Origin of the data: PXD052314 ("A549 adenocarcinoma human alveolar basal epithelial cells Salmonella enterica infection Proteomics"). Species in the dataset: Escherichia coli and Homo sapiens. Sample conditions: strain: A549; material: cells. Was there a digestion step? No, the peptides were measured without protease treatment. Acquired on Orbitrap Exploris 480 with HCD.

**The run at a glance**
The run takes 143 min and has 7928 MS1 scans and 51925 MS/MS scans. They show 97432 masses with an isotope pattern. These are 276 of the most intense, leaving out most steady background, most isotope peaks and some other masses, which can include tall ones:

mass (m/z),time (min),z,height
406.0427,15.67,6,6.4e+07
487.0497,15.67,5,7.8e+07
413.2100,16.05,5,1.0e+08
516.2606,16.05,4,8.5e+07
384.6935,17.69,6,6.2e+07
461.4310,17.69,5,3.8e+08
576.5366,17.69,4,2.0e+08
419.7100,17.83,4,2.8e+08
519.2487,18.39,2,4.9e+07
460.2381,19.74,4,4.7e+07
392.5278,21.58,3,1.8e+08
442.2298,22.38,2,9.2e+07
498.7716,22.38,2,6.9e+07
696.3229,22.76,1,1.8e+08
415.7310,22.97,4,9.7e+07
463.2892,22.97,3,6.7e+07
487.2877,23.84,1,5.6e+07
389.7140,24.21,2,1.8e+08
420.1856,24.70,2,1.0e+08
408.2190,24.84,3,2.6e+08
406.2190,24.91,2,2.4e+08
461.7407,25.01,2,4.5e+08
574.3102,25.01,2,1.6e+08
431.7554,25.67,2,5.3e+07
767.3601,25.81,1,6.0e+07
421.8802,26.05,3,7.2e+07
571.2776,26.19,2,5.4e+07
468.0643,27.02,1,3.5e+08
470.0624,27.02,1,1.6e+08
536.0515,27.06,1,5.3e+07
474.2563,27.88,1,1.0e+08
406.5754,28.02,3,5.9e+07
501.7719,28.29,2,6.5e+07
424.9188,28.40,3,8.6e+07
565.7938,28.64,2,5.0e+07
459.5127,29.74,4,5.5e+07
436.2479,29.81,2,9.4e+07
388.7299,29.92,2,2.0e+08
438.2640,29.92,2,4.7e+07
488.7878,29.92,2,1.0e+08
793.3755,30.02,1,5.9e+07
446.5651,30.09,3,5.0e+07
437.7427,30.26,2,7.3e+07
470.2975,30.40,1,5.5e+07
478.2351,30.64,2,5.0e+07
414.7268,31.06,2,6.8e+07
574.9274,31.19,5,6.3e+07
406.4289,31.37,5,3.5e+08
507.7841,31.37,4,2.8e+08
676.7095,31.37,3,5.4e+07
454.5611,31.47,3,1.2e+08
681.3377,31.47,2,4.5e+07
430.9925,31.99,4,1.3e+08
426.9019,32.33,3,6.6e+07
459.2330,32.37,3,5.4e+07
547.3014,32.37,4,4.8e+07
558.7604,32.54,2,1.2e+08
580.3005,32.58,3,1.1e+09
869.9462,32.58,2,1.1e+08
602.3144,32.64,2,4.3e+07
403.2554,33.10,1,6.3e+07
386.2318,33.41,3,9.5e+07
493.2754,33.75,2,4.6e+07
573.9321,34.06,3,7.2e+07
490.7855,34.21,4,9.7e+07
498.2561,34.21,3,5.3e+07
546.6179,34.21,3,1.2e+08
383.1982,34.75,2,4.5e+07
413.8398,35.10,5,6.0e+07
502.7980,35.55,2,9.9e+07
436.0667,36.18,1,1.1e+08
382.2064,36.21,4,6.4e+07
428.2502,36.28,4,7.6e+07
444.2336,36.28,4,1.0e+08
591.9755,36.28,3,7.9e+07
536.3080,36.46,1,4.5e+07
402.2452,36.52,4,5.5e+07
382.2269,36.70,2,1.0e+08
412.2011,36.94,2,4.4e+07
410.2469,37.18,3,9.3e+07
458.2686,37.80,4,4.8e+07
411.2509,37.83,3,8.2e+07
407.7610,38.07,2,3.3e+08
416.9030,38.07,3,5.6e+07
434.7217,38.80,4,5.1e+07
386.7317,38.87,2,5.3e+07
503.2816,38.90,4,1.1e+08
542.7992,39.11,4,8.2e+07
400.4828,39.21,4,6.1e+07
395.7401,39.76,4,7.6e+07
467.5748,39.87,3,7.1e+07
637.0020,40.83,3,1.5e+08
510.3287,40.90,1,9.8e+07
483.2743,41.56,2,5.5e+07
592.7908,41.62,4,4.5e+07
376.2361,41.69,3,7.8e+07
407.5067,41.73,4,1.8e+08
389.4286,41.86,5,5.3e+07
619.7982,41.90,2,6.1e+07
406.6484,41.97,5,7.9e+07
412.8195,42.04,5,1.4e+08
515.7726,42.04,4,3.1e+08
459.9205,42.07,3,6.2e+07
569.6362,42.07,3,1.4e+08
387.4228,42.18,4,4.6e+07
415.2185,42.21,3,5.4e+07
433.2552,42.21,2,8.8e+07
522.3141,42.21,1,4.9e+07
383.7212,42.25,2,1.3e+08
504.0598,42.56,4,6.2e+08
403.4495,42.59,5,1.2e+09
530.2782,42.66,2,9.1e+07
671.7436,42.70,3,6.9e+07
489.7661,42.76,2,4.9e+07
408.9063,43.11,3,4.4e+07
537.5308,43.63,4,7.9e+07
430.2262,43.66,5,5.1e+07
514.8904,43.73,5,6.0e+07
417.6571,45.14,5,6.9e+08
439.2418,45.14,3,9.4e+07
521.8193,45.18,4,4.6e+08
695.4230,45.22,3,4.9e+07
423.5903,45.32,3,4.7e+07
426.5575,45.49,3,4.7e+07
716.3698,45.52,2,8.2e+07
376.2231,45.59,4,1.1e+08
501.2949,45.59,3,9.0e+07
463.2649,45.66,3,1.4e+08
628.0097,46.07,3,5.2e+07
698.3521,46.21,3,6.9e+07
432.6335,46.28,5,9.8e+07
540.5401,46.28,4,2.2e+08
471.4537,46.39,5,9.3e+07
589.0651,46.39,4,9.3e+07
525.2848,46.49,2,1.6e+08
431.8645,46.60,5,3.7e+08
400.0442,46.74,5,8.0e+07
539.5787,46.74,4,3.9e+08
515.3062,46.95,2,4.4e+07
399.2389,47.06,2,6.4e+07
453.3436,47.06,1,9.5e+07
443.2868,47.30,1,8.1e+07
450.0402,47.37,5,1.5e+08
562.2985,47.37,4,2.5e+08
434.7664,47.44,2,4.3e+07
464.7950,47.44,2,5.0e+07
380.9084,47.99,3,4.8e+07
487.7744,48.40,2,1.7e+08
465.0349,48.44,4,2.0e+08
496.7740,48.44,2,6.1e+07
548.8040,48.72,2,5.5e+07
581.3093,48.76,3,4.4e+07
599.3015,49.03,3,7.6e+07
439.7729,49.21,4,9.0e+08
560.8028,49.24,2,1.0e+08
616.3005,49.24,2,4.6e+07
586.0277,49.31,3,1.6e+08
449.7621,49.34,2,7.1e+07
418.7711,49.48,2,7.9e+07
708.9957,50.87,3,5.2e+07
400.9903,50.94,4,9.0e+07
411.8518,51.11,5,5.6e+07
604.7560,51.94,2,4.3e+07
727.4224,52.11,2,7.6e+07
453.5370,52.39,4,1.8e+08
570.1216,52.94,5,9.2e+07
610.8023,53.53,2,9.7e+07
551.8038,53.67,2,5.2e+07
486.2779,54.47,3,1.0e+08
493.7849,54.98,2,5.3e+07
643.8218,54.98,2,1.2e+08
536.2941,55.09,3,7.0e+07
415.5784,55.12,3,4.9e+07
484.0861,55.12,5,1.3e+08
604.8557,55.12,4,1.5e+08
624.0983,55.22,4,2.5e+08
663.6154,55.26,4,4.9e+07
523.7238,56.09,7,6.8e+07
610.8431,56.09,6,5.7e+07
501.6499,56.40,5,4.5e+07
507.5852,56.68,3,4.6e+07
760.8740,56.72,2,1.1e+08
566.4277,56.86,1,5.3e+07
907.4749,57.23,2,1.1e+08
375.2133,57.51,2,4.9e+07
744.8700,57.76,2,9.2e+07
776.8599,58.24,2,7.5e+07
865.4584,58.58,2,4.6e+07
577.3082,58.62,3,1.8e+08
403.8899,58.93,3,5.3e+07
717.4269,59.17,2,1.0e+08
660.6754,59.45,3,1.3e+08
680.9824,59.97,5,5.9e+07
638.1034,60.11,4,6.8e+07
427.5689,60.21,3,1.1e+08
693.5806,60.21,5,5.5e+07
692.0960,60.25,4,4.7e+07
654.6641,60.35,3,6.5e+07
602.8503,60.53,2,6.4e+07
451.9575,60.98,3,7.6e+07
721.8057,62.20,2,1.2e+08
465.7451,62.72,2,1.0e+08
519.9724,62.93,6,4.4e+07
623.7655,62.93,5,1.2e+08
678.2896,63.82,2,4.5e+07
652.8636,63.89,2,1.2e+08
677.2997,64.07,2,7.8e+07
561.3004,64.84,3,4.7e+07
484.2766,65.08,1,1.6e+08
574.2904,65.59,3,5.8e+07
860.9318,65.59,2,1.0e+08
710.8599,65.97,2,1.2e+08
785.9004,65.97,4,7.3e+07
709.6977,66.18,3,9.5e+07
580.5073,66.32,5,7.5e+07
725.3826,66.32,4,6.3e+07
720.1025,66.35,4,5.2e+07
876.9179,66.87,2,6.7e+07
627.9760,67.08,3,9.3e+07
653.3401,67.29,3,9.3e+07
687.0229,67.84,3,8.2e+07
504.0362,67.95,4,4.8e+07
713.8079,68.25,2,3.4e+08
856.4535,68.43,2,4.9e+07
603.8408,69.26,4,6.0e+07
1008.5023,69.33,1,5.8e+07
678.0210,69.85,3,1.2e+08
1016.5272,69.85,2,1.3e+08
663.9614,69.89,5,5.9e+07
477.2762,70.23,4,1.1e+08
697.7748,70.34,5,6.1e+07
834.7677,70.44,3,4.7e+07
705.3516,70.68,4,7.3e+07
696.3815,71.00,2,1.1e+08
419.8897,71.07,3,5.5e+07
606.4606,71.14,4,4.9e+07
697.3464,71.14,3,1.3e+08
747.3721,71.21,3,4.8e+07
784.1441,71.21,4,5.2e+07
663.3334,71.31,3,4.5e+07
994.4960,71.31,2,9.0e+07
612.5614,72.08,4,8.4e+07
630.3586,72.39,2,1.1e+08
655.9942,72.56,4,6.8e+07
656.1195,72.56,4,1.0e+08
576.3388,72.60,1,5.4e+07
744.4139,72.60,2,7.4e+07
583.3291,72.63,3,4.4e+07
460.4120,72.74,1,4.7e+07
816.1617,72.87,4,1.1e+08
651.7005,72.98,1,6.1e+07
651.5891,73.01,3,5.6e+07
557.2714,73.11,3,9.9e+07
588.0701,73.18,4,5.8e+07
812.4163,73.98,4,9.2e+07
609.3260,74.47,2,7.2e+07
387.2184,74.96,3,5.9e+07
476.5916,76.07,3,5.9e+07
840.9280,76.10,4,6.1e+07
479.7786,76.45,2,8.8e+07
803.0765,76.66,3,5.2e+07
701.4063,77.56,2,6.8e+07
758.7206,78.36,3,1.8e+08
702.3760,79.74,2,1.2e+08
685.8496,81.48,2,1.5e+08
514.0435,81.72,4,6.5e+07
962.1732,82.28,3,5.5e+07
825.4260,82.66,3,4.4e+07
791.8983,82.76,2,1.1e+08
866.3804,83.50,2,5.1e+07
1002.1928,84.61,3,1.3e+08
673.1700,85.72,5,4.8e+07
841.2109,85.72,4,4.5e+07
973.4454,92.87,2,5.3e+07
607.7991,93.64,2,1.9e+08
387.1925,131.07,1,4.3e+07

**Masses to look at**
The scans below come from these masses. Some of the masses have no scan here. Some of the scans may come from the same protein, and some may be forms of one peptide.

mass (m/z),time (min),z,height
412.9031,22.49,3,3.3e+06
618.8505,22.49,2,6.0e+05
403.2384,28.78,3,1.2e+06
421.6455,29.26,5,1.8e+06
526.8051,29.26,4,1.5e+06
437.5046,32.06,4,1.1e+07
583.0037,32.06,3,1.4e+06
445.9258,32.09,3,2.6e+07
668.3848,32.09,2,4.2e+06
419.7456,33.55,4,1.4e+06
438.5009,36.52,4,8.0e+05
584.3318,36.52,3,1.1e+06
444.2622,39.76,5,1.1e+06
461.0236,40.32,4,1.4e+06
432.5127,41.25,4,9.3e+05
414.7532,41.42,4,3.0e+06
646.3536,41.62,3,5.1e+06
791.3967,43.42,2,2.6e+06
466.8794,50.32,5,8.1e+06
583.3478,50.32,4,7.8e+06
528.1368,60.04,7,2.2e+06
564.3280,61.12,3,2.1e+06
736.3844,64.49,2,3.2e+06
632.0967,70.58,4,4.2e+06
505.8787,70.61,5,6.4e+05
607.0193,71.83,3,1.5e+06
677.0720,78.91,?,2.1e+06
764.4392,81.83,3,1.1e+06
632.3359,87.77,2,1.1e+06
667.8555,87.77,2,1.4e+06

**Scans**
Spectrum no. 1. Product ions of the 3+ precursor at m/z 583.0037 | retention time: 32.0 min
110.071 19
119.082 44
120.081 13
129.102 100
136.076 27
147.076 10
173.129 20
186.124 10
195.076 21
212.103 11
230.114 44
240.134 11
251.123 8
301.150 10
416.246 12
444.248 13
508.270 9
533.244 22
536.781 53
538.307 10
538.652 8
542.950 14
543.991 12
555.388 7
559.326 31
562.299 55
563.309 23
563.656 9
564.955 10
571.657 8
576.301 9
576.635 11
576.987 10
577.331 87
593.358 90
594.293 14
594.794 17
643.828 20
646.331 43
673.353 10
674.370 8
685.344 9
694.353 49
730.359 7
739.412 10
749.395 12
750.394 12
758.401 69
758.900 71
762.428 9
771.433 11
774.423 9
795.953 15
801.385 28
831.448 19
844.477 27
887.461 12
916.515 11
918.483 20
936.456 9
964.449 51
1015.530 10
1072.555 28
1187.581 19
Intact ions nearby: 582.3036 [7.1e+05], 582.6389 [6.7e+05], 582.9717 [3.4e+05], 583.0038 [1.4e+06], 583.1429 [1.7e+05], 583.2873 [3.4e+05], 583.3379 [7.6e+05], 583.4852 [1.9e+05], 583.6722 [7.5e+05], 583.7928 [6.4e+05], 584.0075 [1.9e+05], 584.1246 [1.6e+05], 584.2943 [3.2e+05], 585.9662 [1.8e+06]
Explained peaks: 916.515: y8, 593.358: y10++, 739.412: y12++, 795.953: y13++, 562.299: b4, 416.246: b6++, 771.433: b12-NH3++, 577.331: parent-NH3+++, 136.076: immonium Y
What it could be:
1. RIYELRNKERISVA, fairly confident

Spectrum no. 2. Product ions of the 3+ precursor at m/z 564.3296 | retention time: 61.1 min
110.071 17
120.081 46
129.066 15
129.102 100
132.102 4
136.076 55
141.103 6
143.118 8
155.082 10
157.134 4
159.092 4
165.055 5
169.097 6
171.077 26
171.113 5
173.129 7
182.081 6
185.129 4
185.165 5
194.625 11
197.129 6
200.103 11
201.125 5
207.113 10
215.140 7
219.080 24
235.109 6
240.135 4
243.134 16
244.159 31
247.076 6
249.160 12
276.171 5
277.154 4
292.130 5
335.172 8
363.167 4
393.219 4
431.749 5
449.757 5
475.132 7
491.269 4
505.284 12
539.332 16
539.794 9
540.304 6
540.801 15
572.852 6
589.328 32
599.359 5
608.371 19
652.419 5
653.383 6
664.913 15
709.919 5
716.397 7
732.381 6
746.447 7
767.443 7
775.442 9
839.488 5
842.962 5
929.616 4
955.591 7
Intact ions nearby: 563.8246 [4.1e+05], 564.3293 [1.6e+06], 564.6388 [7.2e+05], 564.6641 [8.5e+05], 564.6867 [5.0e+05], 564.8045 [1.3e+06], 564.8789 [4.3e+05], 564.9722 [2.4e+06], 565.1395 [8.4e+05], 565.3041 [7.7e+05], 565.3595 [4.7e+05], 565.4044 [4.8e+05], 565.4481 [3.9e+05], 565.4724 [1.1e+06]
Explained peaks: 132.102: y1, 572.852: y10++, 608.371: y11++, 664.913: y12++, 746.447: y13++, 129.066: b2, 200.103: b3, 363.167: b4, 243.134: y2-H2O, 335.172: a4, 292.130: internal-GAY, 136.076: immonium Y
What it could be:
1. AGAYIASQTVKKVIEI, fairly confident

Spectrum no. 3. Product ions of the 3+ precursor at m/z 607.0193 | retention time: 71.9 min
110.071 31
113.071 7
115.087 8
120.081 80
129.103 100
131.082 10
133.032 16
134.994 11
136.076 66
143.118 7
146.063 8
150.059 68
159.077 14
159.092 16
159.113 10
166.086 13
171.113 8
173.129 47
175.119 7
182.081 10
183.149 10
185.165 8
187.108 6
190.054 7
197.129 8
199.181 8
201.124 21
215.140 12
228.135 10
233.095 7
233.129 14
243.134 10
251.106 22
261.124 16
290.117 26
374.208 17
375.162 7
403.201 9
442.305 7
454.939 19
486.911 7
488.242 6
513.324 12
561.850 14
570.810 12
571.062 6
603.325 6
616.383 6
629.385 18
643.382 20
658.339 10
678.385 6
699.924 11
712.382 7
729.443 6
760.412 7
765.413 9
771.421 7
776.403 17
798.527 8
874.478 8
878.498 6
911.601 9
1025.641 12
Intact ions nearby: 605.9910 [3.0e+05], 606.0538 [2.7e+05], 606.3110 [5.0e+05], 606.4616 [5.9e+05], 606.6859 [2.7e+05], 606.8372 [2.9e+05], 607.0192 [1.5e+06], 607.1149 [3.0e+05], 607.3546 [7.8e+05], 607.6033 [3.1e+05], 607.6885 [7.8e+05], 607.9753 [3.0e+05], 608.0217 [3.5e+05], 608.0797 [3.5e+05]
Explained peaks: 150.059: y1, 251.106: y2, 201.124: b2, 911.601: b8, 1025.641: b9, 513.324: b9++, 561.850: b10++, 643.382: b11++, 699.924: b12++, 233.095: y2-H2O, 290.117: y3-H2O, 403.201: y4-H2O, 776.403: y7-H2O, 173.129: a2, 374.208: internal-PYL, 136.076: immonium Y
What it could be:
1. TVKKVIEINPYLLGTM, confident

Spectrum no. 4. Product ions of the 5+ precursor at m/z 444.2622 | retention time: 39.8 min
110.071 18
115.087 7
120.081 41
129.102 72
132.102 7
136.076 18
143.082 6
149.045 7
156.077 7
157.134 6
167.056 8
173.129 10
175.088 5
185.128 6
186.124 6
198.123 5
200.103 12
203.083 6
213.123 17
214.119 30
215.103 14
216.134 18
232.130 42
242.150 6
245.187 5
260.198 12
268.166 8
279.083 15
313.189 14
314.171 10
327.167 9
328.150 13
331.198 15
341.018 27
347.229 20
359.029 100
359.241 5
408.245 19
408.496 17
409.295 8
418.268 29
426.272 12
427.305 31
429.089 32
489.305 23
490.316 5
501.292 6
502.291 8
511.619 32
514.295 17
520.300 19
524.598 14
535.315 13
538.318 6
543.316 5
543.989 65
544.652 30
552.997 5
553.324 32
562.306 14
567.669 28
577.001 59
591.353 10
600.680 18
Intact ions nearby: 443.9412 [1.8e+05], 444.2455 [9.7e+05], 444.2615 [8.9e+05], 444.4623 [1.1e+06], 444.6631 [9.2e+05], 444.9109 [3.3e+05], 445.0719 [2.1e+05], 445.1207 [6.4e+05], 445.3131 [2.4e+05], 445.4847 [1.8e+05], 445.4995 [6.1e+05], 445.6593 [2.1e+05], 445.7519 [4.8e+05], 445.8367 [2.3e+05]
Explained peaks: 132.102: y1, 260.198: y2, 347.229: y3, 418.268: y4, 489.305: y5, 562.306: b4, 520.300: b12+++, 553.324: b13+++, 577.001: b14+++, 600.680: b15+++, 543.316: y6-NH3, 214.119: internal-AAA, 242.150: internal-VAA, 313.189: internal-VAAA, 136.076: immonium Y
What it could be:
1. RIYELRNKERISVAAASKL, fairly confident

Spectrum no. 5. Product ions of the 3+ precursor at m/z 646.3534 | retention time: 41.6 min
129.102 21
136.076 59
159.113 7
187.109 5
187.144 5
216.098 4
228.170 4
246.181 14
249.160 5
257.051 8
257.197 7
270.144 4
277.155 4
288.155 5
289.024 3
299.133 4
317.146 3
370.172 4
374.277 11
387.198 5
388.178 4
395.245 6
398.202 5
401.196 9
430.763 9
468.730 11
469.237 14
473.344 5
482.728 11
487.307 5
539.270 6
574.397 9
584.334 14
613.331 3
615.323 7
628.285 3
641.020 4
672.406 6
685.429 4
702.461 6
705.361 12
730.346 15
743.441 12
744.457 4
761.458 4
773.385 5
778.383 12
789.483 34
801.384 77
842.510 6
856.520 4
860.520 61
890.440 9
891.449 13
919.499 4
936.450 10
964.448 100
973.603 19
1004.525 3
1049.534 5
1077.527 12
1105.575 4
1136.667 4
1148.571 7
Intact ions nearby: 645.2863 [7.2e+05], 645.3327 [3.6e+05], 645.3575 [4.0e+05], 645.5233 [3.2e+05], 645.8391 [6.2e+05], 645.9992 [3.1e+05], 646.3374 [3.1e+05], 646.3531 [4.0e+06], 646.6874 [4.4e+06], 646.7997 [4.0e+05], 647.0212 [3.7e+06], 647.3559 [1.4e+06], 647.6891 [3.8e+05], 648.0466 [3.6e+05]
Explained peaks: 246.181: y2, 374.277: y3, 473.344: y4, 574.397: y5, 789.483: y7, 395.245: y7++, 860.520: y8, 430.763: y8++, 973.603: y9, 487.307: y9++, 1136.667: y10, 584.334: y17+++, 730.346: b8, 801.384: b9, 401.196: b9++, 964.448: b10, 482.728: b10++, 1077.527: b11, 539.270: b11++, 1148.571: b12, 228.170: y2-H2O, 685.429: y6-NH3, 842.510: y8-H2O, 773.385: b16-H2O++, 936.450: a10, 1049.534: a11, 216.098: internal-SQ, 249.160: internal-YI-CO, 257.197: internal-KK, 277.155: internal-YI, 299.133: internal-SQT-H2O, 317.146: internal-SQT, 136.076: immonium Y
What it could be:
1. ADSRATAGAYIASQTVKKV, confident

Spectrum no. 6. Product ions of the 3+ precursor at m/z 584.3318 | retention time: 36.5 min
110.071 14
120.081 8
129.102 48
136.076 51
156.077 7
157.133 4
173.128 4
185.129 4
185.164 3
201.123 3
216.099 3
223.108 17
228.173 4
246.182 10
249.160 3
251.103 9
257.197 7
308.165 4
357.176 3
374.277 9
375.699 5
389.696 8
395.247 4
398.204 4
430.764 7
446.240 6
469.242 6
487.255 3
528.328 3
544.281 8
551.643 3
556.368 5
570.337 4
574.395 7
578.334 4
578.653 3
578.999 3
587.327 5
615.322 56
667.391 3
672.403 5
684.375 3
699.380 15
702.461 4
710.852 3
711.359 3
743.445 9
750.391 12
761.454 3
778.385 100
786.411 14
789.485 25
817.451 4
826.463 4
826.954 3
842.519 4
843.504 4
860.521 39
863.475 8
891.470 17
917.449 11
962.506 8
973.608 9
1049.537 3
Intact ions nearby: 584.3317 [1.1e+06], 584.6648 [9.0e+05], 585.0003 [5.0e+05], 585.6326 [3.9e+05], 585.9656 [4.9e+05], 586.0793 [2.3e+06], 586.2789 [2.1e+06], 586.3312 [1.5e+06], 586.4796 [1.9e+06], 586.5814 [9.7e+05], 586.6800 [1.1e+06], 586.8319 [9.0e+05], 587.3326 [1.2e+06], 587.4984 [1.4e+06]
Compared with scan 5, this peptide measures about 186.06 Da lighter. The peaks in common include that scan's y2, y3, y5, y7, y7++, y8, y8++ and y9. Moved by the same mass, divided by the ion's charge: scan 5's b8 to 544.281 (b6 here), b9 to 615.322 (b7 here), b9++ to 308.165 (b7++ here), b10 to 778.385 (b8 here), b10++ to 389.696 (b8++ here).
Explained peaks: 246.182: y2, 374.277: y3, 574.395: y5, 789.485: y7, 395.247: y7++, 860.521: y8, 430.764: y8++, 973.608: y9, 544.281: b6, 615.322: b7, 308.165: b7++, 778.385: b8, 389.696: b8++, 891.470: b9, 446.240: b9++, 962.506: b10, 1049.537: b11, 817.451: b16++, 228.173: y2-H2O, 842.519: y8-H2O, 587.327: a7, 750.391: a8, 863.475: a9, 578.334: parent-H2O+++, 578.653: parent-NH3+++, 157.133: internal-IA-CO, 173.128: internal-TV-CO, 185.129: internal-IA, 201.123: internal-TV, 216.099: internal-SQ, 257.197: internal-KK, 136.076: immonium Y
What it could be:
1. SRATAGAYIASQTVKKV, confident

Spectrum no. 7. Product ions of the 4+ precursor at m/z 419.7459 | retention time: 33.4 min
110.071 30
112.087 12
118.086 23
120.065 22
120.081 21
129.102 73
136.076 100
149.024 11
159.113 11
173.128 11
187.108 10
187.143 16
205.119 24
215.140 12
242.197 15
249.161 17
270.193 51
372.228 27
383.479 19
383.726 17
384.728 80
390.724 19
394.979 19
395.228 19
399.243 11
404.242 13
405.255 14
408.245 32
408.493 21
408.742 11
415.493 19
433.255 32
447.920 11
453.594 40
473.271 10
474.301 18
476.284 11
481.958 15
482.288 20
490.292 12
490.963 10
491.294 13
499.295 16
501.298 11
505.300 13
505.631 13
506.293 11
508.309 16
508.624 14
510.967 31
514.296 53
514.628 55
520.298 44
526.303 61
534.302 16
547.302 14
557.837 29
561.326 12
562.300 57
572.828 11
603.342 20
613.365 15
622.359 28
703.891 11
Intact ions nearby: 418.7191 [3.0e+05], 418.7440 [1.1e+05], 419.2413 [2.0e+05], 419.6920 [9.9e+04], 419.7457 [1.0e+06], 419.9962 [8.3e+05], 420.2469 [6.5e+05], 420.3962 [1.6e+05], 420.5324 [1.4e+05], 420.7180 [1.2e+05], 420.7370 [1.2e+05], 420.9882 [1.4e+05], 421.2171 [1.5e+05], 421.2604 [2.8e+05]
Relative to scan 1, the neutral mass is about 71.03 Da lighter. Recurring here: scan 1's b4. Shifted by that mass, divided by the ion's charge: scan 1's y10++ to 557.837 (y9++ here), y12++ to 703.891 (y11++ here).
Explained peaks: 118.086: y1, 205.119: y2, 474.301: y4, 603.342: y5, 501.298: y8++, 557.837: y9++, 372.228: y9+++, 622.359: y10++, 703.891: y11++, 270.193: b2, 433.255: b3, 562.300: b4, 473.271: b7++, 453.594: b10+++, 491.294: b11+++, 520.298: b12+++, 187.108: y2-H2O, 242.197: a2, 534.302: a4, 415.493: parent-NH3++++, 112.087: immonium R-NH3, 136.076: immonium Y
What it could be:
1. RIYELRNKERISV, confident

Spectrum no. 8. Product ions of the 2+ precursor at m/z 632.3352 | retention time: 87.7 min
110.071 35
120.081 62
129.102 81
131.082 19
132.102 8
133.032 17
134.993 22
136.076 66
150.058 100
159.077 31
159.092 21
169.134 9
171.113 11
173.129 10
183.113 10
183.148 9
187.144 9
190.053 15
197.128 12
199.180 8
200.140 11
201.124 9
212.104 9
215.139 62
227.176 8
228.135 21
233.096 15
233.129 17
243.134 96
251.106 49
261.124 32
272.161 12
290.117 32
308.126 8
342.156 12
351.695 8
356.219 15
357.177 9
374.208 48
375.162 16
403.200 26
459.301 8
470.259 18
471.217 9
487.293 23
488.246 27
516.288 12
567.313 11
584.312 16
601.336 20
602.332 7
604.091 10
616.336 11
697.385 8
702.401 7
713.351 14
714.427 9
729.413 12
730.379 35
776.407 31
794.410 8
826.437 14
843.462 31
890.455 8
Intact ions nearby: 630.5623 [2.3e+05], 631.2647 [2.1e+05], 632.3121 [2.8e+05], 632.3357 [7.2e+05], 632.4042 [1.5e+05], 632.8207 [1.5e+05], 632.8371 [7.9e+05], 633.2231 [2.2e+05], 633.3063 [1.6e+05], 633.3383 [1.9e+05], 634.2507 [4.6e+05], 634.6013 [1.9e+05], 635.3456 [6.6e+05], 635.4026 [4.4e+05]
Against scan 3, the neutral mass is about 555.38 Da lighter. Shared peaks include that scan's y1 and y2. Moved by the same mass: that scan's b8 to 356.219 (b3 here), b9 to 470.259 (b4 here).
Explained peaks: 150.058: y1, 251.106: y2, 308.126: y3, 794.410: y7, 243.134: b2, 356.219: b3, 470.259: b4, 567.313: b5, 730.379: b6, 843.462: b7, 233.096: y2-H2O, 290.117: y3-H2O, 403.200: y4-H2O, 516.288: y5-H2O, 776.407: y7-H2O, 713.351: b6-NH3, 826.437: b7-NH3, 215.139: a2, 131.082: internal-GT-CO, 159.077: internal-GT, 171.113: internal-LG, 199.180: internal-LL-CO, 200.140: internal-IN-CO, 212.104: internal-NP, 227.176: internal-LL, 228.135: internal-IN, 233.129: internal-PY-CO, 261.124: internal-PY, 272.161: internal-LGT, 357.177: internal-EIN, 374.208: internal-PYL, 487.293: internal-PYLL, 136.076: immonium Y
What it could be:
1. IEINPYLLGTM, confident

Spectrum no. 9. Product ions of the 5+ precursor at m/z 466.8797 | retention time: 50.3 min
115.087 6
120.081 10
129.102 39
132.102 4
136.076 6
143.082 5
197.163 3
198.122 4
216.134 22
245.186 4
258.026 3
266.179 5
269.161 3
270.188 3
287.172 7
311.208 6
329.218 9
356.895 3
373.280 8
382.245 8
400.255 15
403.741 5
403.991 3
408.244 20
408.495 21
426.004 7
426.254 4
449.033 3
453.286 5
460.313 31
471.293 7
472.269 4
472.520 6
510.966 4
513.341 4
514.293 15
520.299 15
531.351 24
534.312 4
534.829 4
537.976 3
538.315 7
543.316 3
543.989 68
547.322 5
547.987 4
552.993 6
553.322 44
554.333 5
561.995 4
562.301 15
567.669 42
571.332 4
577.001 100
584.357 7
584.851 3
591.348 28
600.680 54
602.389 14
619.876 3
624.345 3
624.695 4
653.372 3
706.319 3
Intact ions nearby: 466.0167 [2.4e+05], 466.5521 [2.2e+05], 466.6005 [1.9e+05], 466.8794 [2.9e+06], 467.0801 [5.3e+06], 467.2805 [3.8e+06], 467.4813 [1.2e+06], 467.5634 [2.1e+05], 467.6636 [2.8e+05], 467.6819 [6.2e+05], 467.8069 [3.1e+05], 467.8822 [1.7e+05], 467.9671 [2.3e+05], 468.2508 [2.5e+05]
Relative to scan 4, this peptide measures about 113.09 Da heavier. Shared peaks include that scan's b4, b12+++, b13+++, b14+++, b15+++ and y1. Moved by the same mass: that scan's y2 to 373.280 (y3 here), y3 to 460.313 (y4 here), y4 to 531.351 (y5 here), y5 to 602.389 (y6 here).
Explained peaks: 132.102: y1, 245.186: y2, 373.280: y3, 460.313: y4, 531.351: y5, 266.179: y5++, 602.389: y6, 562.301: b4, 520.299: b12+++, 553.322: b13+++, 577.001: b14+++, 600.680: b15+++, 653.372: b17+++, 513.341: y5-H2O, 115.087: internal-AA-CO, 143.082: internal-AA, 198.122: internal-SK-H2O, 216.134: internal-SK, 269.161: internal-ASK-H2O, 287.172: internal-ASK, 311.208: internal-SKL-H2O, 329.218: internal-SKL, 400.255: internal-ASKL, 136.076: immonium Y
What it could be:
1. RIYELRNKERISVAAASKLL, confident

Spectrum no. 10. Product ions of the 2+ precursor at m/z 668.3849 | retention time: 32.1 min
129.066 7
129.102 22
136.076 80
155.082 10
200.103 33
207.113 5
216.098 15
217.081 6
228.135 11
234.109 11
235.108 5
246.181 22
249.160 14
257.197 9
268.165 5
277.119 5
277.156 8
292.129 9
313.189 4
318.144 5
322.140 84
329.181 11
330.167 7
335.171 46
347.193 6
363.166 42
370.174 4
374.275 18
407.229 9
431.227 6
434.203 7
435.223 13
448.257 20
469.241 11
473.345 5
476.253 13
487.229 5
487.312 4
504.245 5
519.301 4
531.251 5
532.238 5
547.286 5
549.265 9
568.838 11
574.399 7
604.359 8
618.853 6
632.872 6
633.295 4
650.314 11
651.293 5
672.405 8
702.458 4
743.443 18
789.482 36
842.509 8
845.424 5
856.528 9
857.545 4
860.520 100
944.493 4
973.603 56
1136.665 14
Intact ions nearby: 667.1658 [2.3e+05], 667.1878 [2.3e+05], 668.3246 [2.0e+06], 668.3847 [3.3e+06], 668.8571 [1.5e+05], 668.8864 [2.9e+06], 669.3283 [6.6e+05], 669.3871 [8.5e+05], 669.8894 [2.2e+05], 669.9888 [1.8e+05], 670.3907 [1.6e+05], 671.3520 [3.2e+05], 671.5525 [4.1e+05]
Relative to scan 2, this peptide measures about 355.21 Da lighter. The peaks in common include scan 2's b2, b3 and b4. Moved by the same mass, divided by the ion's charge: scan 2's y13++ to 568.838 (y10++ here).
Explained peaks: 246.181: y2, 374.275: y3, 473.345: y4, 574.399: y5, 702.458: y6, 789.482: y7, 860.520: y8, 973.603: y9, 1136.665: y10, 568.838: y10++, 604.359: y11++, 632.872: y12++, 129.066: b2, 200.103: b3, 363.166: b4, 476.253: b5, 547.286: b6, 842.509: y8-H2O, 845.424: b9-H2O, 944.493: b10-H2O, 335.171: a4, 448.257: a5, 207.113: internal-AY-CO, 216.098: internal-SQ, 235.108: internal-AY, 249.160: internal-YI-CO, 257.197: internal-KK, 277.156: internal-YI, 292.129: internal-GAY, 329.181: internal-QTV, 435.223: internal-YIAS, 136.076: immonium Y
What it could be:
1. AGAYIASQTVKKV, confident

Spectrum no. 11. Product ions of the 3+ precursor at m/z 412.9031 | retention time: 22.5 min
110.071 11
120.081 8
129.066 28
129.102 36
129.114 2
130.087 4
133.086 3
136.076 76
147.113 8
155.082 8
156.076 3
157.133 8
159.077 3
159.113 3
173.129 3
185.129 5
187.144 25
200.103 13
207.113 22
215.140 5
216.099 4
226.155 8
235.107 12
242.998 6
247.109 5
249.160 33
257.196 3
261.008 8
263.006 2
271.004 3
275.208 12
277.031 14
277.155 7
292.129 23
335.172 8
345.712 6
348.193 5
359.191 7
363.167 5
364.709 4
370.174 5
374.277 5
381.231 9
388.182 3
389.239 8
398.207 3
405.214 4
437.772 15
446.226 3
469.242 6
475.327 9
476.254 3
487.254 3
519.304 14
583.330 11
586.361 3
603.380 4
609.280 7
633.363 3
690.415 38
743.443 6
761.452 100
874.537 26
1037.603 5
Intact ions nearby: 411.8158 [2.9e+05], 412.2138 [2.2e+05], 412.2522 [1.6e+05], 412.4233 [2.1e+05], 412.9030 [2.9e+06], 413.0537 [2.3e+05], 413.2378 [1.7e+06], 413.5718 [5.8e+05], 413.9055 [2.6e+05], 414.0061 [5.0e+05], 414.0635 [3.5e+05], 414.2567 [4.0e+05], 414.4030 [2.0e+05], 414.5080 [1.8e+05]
Relative to scan 10, this peptide measures about 99.07 Da lighter. The peaks in common include that scan's b2, b3, b4 and b5. Shifted by that mass: that scan's y2 to 147.113 (y1 here), y3 to 275.208 (y2 here), y4 to 374.277 (y3 here), y5 to 475.327 (y4 here), y6 to 603.380 (y5 here).
Explained peaks: 147.113: y1, 275.208: y2, 374.277: y3, 475.327: y4, 603.380: y5, 690.415: y6, 345.712: y6++, 761.452: y7, 381.231: y7++, 874.537: y8, 437.772: y8++, 1037.603: y9, 519.304: y9++, 583.330: y11++, 129.066: b2, 200.103: b3, 363.167: b4, 476.254: b5, 129.102: y1-H2O, 130.087: y1-NH3, 257.196: y2-H2O, 586.361: y5-NH3, 743.443: y7-H2O, 335.172: a4, 157.133: internal-IA-CO, 159.077: internal-AS, 185.129: internal-IA, 207.113: internal-AY-CO, 216.099: internal-SQ, 235.107: internal-AY, 249.160: internal-YI-CO, 277.155: internal-YI, 292.129: internal-GAY, 348.193: internal-AYI, 388.182: internal-ASQT, 405.214: internal-GAYI, 136.076: immonium Y
What it could be:
1. AGAYIASQTVKK, confident

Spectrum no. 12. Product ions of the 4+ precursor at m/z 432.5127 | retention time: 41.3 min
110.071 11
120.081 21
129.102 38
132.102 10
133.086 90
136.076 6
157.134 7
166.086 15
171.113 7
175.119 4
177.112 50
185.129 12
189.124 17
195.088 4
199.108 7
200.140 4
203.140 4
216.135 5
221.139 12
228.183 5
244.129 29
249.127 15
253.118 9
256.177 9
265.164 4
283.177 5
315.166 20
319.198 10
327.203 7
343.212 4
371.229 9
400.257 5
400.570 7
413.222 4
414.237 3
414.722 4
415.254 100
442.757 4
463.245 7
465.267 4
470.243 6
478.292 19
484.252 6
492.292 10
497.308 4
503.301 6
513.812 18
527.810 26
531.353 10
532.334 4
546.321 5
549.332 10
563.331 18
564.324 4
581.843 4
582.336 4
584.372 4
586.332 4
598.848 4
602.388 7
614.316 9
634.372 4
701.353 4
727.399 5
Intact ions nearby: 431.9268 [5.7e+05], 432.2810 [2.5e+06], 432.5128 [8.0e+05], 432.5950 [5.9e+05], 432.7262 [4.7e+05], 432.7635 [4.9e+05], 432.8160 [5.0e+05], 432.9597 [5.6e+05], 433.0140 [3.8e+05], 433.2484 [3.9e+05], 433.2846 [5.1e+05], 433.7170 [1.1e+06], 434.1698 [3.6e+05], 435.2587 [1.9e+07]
Explained peaks: 203.140: y2, 531.353: y5, 602.388: y6, 442.757: b7++, 492.292: b8++, 527.810: b9++, 563.331: b10++, 598.848: b11++, 185.129: y2-H2O, 584.372: y6-H2O, 513.812: y11-NH3++
What it could be:
1. RNKERISVAAASKLLA, fairly confident

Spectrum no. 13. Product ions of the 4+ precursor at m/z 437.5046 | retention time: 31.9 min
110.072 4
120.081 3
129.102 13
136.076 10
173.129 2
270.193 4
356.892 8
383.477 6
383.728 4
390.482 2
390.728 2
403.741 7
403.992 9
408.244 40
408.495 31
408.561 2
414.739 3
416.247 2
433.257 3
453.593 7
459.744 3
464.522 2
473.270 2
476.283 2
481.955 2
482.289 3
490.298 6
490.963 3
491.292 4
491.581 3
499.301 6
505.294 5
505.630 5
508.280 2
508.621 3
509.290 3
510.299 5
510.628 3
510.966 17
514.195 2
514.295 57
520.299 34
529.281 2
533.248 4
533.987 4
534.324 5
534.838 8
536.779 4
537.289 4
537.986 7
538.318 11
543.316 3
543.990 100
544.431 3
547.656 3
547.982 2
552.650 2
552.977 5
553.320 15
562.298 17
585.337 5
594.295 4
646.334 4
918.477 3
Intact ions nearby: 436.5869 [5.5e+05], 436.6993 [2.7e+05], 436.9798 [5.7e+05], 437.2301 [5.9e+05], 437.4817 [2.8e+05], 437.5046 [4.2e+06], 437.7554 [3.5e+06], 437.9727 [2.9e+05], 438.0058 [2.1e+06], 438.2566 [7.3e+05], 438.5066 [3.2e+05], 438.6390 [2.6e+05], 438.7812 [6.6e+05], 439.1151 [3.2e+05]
Compared with scan 7, this peptide measures about 71.03 Da heavier. Shared peaks include scan 7's b2, b3, b4, b7++, b10+++, b11+++ and b12+++.
Explained peaks: 270.193: b2, 433.257: b3, 562.298: b4, 416.247: b6++, 473.270: b7++, 453.593: b10+++, 491.292: b11+++, 520.299: b12+++, 553.320: b13+++, 136.076: immonium Y
What it could be:
1. RIYELRNKERISVA, confident

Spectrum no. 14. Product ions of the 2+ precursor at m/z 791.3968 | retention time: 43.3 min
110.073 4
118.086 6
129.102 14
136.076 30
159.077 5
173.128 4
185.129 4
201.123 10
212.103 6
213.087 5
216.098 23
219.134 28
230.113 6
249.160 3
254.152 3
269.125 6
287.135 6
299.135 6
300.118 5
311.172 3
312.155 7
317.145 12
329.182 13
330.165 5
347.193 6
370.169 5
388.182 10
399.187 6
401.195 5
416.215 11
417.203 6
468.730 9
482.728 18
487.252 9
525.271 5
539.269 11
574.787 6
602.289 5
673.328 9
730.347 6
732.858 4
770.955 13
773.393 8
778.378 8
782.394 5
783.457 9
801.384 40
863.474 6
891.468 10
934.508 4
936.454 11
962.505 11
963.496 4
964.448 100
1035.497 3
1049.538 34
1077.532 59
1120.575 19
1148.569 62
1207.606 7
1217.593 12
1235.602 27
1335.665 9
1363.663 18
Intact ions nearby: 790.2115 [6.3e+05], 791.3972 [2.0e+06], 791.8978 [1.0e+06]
Compared with scan 5, the neutral mass is about 355.26 Da lighter. Shared peaks include scan 5's b8, b9, b9++, b10, b10++, b11, b11++ and b12. Shifted by that mass: that scan's y4 to 118.086 (y1 here), y5 to 219.134 (y2 here).
Explained peaks: 118.086: y1, 219.134: y2, 347.193: y3, 602.289: b6, 673.328: b7, 730.347: b8, 801.384: b9, 401.195: b9++, 964.448: b10, 482.728: b10++, 1077.532: b11, 539.269: b11++, 1148.569: b12, 574.787: b12++, 1235.602: b13, 1363.663: b14, 732.858: b15++, 201.123: y2-H2O, 329.182: y3-H2O, 330.165: y3-NH3, 416.215: y4-H2O, 487.252: y5-H2O, 1217.593: b13-H2O, 159.077: a2, 773.393: a9, 936.454: a10, 1049.538: a11, 1120.575: a12, 1207.606: a13, 1335.665: a14, 782.394: parent-H2O++, 185.129: internal-IA, 212.103: internal-QT-H2O, 216.098: internal-SQ, 230.113: internal-QT, 269.125: internal-ASQ-H2O, 287.135: internal-ASQ, 299.135: internal-SQT-H2O, 317.145: internal-SQT, 388.182: internal-ASQT, 136.076: immonium Y
What it could be:
1. ADSRATAGAYIASQTV, confident

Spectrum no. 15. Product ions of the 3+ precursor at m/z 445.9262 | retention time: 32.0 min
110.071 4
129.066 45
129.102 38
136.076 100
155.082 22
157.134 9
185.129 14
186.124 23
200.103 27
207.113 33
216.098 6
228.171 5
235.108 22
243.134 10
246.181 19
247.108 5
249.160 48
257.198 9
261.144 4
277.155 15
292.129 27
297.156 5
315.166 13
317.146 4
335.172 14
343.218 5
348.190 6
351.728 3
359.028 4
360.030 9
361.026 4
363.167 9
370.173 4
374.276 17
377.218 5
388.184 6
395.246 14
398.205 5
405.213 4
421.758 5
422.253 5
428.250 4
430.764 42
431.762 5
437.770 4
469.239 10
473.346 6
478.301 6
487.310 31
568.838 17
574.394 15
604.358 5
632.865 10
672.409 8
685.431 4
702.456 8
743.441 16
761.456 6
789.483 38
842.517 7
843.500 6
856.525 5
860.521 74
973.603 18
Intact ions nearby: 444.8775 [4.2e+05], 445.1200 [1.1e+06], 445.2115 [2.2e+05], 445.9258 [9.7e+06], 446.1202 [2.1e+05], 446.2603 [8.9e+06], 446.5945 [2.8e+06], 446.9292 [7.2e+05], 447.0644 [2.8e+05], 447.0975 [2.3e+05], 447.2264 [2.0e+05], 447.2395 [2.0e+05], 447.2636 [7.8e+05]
Same neutral mass as scan 10, at another charge and at about the same time. The peaks in common include scan 10's y5, y6, y7, y8, y9, y10++, y11++ and y12++.
Explained peaks: 246.181: y2, 374.276: y3, 473.346: y4, 574.394: y5, 702.456: y6, 351.728: y6++, 789.483: y7, 395.246: y7++, 860.521: y8, 430.764: y8++, 973.603: y9, 487.310: y9++, 568.838: y10++, 604.358: y11++, 632.865: y12++, 129.066: b2, 200.103: b3, 363.167: b4, 228.171: y2-H2O, 685.431: y6-NH3, 343.218: y6-NH3++, 842.517: y8-H2O, 843.500: y8-NH3, 421.758: y8-H2O++, 422.253: y8-NH3++, 478.301: y9-H2O++, 335.172: a4, 157.134: internal-IA-CO, 185.129: internal-IA, 207.113: internal-AY-CO, 216.098: internal-SQ, 235.108: internal-AY, 249.160: internal-YI-CO, 257.198: internal-KK, 277.155: internal-YI, 292.129: internal-GAY, 317.146: internal-SQT, 348.190: internal-AYI, 388.184: internal-ASQT, 405.213: internal-GAYI, 136.076: immonium Y
What it could be:
1. AGAYIASQTVKKV, confident

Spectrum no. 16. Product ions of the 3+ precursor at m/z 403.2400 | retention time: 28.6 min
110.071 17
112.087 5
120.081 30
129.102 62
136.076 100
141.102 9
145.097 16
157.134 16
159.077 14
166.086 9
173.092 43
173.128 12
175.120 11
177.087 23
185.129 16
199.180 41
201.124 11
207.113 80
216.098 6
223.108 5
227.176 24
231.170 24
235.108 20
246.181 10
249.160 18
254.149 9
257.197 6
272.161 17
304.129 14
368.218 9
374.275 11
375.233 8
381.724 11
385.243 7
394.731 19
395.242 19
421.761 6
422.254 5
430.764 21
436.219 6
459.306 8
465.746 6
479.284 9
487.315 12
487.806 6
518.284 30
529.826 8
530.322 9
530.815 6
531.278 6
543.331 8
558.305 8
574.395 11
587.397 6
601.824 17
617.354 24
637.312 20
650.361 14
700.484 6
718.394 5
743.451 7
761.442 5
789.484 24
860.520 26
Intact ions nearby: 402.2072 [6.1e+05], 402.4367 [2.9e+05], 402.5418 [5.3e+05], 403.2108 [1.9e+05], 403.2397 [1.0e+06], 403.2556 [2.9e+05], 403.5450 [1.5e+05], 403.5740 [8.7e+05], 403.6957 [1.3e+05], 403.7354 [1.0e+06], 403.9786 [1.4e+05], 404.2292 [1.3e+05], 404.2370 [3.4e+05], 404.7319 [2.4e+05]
Relative to scan 10, this peptide measures about 128.06 Da lighter. Shared peaks include that scan's y2, y3, y5, y7 and y8. Moved by the same mass: scan 10's b4 to 235.108 (b2 here).
Explained peaks: 246.181: y2, 374.275: y3, 574.395: y5, 789.484: y7, 395.242: y7++, 860.520: y8, 430.764: y8++, 235.108: b2, 421.761: y8-H2O++, 422.254: y8-NH3++, 207.113: a2, 254.149: internal-IAS-H2O, 272.161: internal-IAS, 136.076: immonium Y
What it could be:
1. AYIASQTVKKV, confident

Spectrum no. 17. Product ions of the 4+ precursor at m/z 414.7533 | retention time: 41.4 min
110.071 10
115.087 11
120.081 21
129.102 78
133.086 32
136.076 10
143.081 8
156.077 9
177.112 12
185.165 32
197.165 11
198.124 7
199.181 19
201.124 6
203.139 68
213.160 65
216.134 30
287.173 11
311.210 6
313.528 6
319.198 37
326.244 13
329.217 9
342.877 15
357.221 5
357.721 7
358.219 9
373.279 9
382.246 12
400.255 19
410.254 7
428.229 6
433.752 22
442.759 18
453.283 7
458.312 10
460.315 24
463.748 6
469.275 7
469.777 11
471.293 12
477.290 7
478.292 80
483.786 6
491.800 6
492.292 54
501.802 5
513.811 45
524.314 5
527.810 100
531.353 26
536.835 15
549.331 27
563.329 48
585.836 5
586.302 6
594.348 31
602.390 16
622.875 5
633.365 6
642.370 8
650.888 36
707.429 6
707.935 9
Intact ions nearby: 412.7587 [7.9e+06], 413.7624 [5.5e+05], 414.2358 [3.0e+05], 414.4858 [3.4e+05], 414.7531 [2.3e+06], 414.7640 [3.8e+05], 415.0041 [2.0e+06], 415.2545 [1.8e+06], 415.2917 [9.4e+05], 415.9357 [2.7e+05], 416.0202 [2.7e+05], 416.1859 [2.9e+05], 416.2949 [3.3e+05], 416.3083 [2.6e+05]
Against scan 12, this peptide measures about 71.04 Da lighter. Recurring here: that scan's b7++, b8++, b9++ and b10++. Shifted by that mass: scan 12's y5 to 460.315 (y4 here), y6 to 531.353 (y5 here).
Explained peaks: 373.279: y3, 460.315: y4, 531.353: y5, 602.390: y6, 442.759: b7++, 492.292: b8++, 527.810: b9++, 563.329: b10++, 642.370: b12++, 478.292: y10-NH3++, 433.752: b7-H2O++, 483.786: b8-NH3++, 633.365: b12-H2O++, 410.254: parent-H2O++++, 287.173: internal-ASK, 311.210: internal-SKL-H2O, 329.217: internal-SKL, 400.255: internal-ASKL
What it could be:
1. RNKERISVAAASKLL, fairly confident

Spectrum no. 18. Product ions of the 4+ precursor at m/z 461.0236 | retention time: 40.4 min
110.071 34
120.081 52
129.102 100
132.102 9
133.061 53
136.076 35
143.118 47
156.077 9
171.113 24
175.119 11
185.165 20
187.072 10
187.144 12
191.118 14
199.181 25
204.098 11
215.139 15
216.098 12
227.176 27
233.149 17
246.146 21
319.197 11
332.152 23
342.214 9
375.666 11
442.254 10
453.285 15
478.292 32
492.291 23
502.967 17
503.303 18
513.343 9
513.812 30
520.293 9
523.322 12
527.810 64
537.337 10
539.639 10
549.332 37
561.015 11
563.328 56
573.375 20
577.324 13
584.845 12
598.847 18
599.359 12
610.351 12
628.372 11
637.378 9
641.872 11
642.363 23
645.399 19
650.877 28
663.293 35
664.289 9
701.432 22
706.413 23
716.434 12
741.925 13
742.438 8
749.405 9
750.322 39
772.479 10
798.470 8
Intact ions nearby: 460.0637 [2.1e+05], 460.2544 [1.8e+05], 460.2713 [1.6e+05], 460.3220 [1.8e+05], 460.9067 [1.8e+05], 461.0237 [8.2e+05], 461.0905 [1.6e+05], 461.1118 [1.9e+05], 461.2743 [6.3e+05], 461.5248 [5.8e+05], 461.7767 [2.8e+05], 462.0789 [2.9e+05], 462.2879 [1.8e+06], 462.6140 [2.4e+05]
Relative to scan 12, this peptide measures about 114.04 Da heavier. Recurring here: scan 12's b8++, b9++, b10++ and b11++. Shifted by that mass: scan 12's y5 to 645.399 (y6 here), y6 to 716.434 (y7 here).
Explained peaks: 133.061: y1, 204.098: y2, 645.399: y6, 716.434: y7, 492.291: b8++, 527.810: b9++, 563.328: b10++, 598.847: b11++, 642.363: b12++, 706.413: b13++, 187.072: y2-NH3, 628.372: y6-NH3
What it could be:
1. RNKERISVAAASKLLAN, confident

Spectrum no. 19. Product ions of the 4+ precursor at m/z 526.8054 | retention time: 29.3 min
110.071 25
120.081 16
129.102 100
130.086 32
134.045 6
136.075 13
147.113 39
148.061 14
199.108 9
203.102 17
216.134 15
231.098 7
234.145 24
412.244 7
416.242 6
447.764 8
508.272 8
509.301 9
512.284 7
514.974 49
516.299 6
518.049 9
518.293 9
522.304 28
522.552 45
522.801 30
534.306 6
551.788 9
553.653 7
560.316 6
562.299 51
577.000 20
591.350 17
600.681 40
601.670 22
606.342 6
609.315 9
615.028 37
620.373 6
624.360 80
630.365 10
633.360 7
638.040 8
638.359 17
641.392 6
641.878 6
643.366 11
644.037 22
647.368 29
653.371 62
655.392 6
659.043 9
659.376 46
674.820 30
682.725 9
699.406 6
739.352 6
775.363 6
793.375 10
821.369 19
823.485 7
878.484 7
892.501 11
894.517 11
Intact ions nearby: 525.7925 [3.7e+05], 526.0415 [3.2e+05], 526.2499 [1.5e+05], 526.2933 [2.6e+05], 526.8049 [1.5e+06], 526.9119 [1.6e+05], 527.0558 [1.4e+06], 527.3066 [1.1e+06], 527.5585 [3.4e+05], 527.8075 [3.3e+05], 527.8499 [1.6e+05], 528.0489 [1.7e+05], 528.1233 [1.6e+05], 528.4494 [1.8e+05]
Relative to scan 4, this peptide measures about 113.08 Da lighter. Recurring here: scan 4's b4, b14+++ and b15+++. Moved by the same mass: scan 4's y2 to 147.113 (y1 here), y3 to 234.145 (y2 here).
Explained peaks: 147.113: y1, 234.145: y2, 633.360: y7, 516.299: y10++, 514.974: y14+++, 562.299: b4, 416.242: b6++, 577.000: b14+++, 600.681: b15+++, 624.360: b16+++, 653.371: b17+++, 129.102: y1-H2O, 130.086: y1-NH3, 216.134: y2-H2O, 534.306: a4, 522.304: parent-H2O++++, 522.552: parent-NH3++++, 136.075: immonium Y, 522.801: parent-NH3++++ M+1
What it could be:
1. RIYELRNKERISVAAASK, fairly confident

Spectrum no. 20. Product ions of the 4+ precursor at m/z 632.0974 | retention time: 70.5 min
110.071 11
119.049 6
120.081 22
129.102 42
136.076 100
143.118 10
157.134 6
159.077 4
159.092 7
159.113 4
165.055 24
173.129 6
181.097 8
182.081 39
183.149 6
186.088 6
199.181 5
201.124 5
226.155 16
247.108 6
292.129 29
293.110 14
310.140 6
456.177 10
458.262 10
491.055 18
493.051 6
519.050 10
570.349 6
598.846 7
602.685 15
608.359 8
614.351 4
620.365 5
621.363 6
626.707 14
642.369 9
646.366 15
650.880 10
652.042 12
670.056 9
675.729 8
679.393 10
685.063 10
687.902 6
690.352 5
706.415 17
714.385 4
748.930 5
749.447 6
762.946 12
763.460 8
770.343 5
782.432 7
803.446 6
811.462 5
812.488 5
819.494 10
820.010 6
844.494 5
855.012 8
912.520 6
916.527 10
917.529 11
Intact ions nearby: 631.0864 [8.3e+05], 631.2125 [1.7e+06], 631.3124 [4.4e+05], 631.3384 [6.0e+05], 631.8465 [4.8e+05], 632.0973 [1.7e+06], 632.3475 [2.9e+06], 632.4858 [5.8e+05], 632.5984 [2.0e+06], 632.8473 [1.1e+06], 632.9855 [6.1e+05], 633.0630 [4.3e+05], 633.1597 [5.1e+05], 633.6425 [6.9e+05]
Compared with scan 18, this peptide measures about 684.30 Da heavier. Shared peaks include scan 18's b11++, b12++ and b13++.
Explained peaks: 182.081: y1, 310.140: y2, 598.846: b11++, 642.369: b12++, 706.415: b13++, 762.946: b14++, 819.494: b15++, 855.012: b16++, 570.349: b16+++, 608.359: b17+++, 652.042: b18+++, 685.063: b19+++, 292.129: y2-H2O, 293.110: y2-NH3, 456.177: y3-NH3, 136.076: immonium Y
What it could be:
1. RNKERISVAAASKLLANMVYQY, confident

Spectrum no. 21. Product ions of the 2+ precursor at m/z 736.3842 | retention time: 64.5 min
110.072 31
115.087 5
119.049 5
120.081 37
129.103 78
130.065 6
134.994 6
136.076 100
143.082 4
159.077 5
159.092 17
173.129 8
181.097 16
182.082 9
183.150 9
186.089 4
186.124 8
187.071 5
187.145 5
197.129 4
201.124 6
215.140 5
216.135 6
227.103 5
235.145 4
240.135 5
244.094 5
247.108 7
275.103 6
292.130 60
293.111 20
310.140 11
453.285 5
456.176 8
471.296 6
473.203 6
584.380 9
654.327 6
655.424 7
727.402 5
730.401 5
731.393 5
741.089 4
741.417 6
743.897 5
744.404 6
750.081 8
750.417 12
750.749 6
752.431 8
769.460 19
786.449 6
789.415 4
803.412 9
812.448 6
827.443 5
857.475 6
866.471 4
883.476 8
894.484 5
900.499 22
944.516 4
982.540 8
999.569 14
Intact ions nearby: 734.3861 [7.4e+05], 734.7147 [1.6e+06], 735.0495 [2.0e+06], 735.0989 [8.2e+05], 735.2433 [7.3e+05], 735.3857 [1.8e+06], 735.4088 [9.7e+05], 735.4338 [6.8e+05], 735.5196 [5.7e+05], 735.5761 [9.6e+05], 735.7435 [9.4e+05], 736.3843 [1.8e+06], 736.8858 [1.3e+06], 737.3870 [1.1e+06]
Explained peaks: 182.082: y1, 310.140: y2, 473.203: y3, 143.082: b2, 471.296: b5, 584.380: b6, 655.424: b7, 769.460: b8, 900.499: b9, 999.569: b10, 292.130: y2-H2O, 293.111: y2-NH3, 456.176: y3-NH3, 453.285: b5-H2O, 752.431: b8-NH3, 883.476: b9-NH3, 982.540: b10-NH3, 115.087: a2, 136.076: immonium Y
What it could be:
1. AASKLLANMVYQY, confident

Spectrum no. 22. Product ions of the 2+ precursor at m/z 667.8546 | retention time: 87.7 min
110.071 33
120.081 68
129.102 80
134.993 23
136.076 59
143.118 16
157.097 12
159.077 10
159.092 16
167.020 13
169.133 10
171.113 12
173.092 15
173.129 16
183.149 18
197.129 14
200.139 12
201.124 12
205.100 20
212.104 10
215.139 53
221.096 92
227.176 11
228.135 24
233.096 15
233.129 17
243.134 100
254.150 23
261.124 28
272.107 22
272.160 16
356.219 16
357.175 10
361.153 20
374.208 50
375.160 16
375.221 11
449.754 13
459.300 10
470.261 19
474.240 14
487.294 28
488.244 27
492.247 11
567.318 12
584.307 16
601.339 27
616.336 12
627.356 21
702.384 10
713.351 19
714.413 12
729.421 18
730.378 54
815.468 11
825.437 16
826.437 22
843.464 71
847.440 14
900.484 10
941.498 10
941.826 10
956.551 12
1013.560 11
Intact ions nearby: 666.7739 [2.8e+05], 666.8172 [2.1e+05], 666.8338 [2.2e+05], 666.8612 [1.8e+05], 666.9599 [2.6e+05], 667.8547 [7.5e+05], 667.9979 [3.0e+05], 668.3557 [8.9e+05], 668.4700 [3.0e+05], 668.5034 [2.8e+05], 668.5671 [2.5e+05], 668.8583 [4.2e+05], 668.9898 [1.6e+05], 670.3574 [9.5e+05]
Against scan 8, this peptide measures about 71.04 Da heavier. Recurring here: scan 8's b2, b3, b4, b5, b6 and b7. Moved by the same mass: scan 8's y1 to 221.096 (y2 here).
Explained peaks: 221.096: y2, 492.247: y5, 243.134: b2, 356.219: b3, 470.261: b4, 567.318: b5, 730.378: b6, 843.464: b7, 956.551: b8, 1013.560: b9, 361.153: y4-H2O, 474.240: y5-H2O, 847.440: y8-H2O, 713.351: b6-NH3, 826.437: b7-NH3, 215.139: a2, 702.384: a6, 815.468: a7, 143.118: internal-LG-CO, 159.077: internal-GT, 171.113: internal-LG, 200.139: internal-IN-CO, 205.100: internal-TM-CO, 212.104: internal-NP, 227.176: internal-LL, 228.135: internal-IN, 233.096: internal-TM, 233.129: internal-PY-CO, 254.150: internal-LGT-H2O, 261.124: internal-PY, 272.160: internal-LGT, 357.175: internal-EIN, 374.208: internal-PYL, 487.294: internal-PYLL, 136.076: immonium Y
What it could be:
1. IEINPYLLGTMA, confident

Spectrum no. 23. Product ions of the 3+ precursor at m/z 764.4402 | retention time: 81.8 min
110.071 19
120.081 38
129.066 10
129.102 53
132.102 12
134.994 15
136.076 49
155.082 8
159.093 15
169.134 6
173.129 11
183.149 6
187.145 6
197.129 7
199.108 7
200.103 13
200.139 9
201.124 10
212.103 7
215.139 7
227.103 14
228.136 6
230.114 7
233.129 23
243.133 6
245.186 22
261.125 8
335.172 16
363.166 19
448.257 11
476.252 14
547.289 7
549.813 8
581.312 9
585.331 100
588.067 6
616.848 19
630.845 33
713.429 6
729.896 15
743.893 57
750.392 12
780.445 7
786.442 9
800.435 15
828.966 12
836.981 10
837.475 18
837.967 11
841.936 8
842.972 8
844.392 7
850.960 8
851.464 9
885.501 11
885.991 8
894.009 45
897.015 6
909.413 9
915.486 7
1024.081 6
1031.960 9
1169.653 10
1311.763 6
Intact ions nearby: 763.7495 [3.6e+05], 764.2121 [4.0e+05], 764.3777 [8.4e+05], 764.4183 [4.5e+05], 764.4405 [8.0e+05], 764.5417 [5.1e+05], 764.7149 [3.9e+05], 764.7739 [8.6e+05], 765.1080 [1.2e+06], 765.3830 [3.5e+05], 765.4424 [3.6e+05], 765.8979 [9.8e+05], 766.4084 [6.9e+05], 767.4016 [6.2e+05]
Compared with scan 2, the neutral mass is about 600.33 Da heavier. The peaks in common include that scan's b2, b3, b4 and y1.
Explained peaks: 132.102: y1, 245.186: y2, 129.066: b2, 200.103: b3, 363.166: b4, 476.252: b5, 547.289: b6, 780.445: b15++, 836.981: b16++, 894.009: b17++, 885.501: b17-NH3++, 335.172: a4, 448.257: a5, 136.076: immonium Y, 837.475: b16++ M+1
What it could be:
1. AGAYIASQTVKKVIEINPYLL, confident

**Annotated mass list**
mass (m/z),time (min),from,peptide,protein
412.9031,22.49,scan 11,AGAYIASQTVKK,PSMB5
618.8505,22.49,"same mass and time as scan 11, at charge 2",AGAYIASQTVKK,PSMB5
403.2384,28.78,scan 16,AYIASQTVKKV,PSMB5
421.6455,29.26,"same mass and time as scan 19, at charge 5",RIYELRNKERISVAAASK,PSMB5
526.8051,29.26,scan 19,RIYELRNKERISVAAASK,PSMB5
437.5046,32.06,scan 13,RIYELRNKERISVA,PSMB5
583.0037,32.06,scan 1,RIYELRNKERISVA,PSMB5
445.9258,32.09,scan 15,AGAYIASQTVKKV,PSMB5
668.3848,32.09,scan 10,AGAYIASQTVKKV,PSMB5
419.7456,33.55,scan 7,RIYELRNKERISV,PSMB5
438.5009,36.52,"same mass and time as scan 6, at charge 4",SRATAGAYIASQTVKKV,PSMB5
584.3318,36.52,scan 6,SRATAGAYIASQTVKKV,PSMB5
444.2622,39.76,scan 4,RIYELRNKERISVAAASKL,PSMB5
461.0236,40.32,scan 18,RNKERISVAAASKLLAN,PSMB5
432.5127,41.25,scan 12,RNKERISVAAASKLLA,PSMB5
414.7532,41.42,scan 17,RNKERISVAAASKLL,PSMB5
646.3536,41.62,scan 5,ADSRATAGAYIASQTVKKV,PSMB5
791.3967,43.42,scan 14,ADSRATAGAYIASQTV,PSMB5
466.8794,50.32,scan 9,RIYELRNKERISVAAASKLL,PSMB5
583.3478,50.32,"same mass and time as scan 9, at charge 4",RIYELRNKERISVAAASKLL,PSMB5
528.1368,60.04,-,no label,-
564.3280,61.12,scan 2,AGAYIASQTVKKVIEI,PSMB5
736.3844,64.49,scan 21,AASKLLANMVYQY,PSMB5
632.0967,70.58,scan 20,RNKERISVAAASKLLANMVYQY,PSMB5
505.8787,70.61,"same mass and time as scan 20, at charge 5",RNKERISVAAASKLLANMVYQY,PSMB5
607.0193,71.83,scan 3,TVKKVIEINPYLLGTM,PSMB5
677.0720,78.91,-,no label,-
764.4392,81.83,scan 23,AGAYIASQTVKKVIEINPYLL,PSMB5
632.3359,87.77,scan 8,IEINPYLLGTM,PSMB5 (or a close relative)
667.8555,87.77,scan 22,IEINPYLLGTMA,PSMB5

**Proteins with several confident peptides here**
- Scans 1, 2, 3, 4, 5, 6, 7, 8, 9, 10, 11, 12, 13, 14, 15, 16, 17, 18, 19, 20, 21, 22 and 23: 21 peptides of Proteasome subunit beta type-5 (PSMB5, P28074). These scans cover residues 75-105 and 123-149 of its 263 residues. 1 of the peptides could also come from a close relative.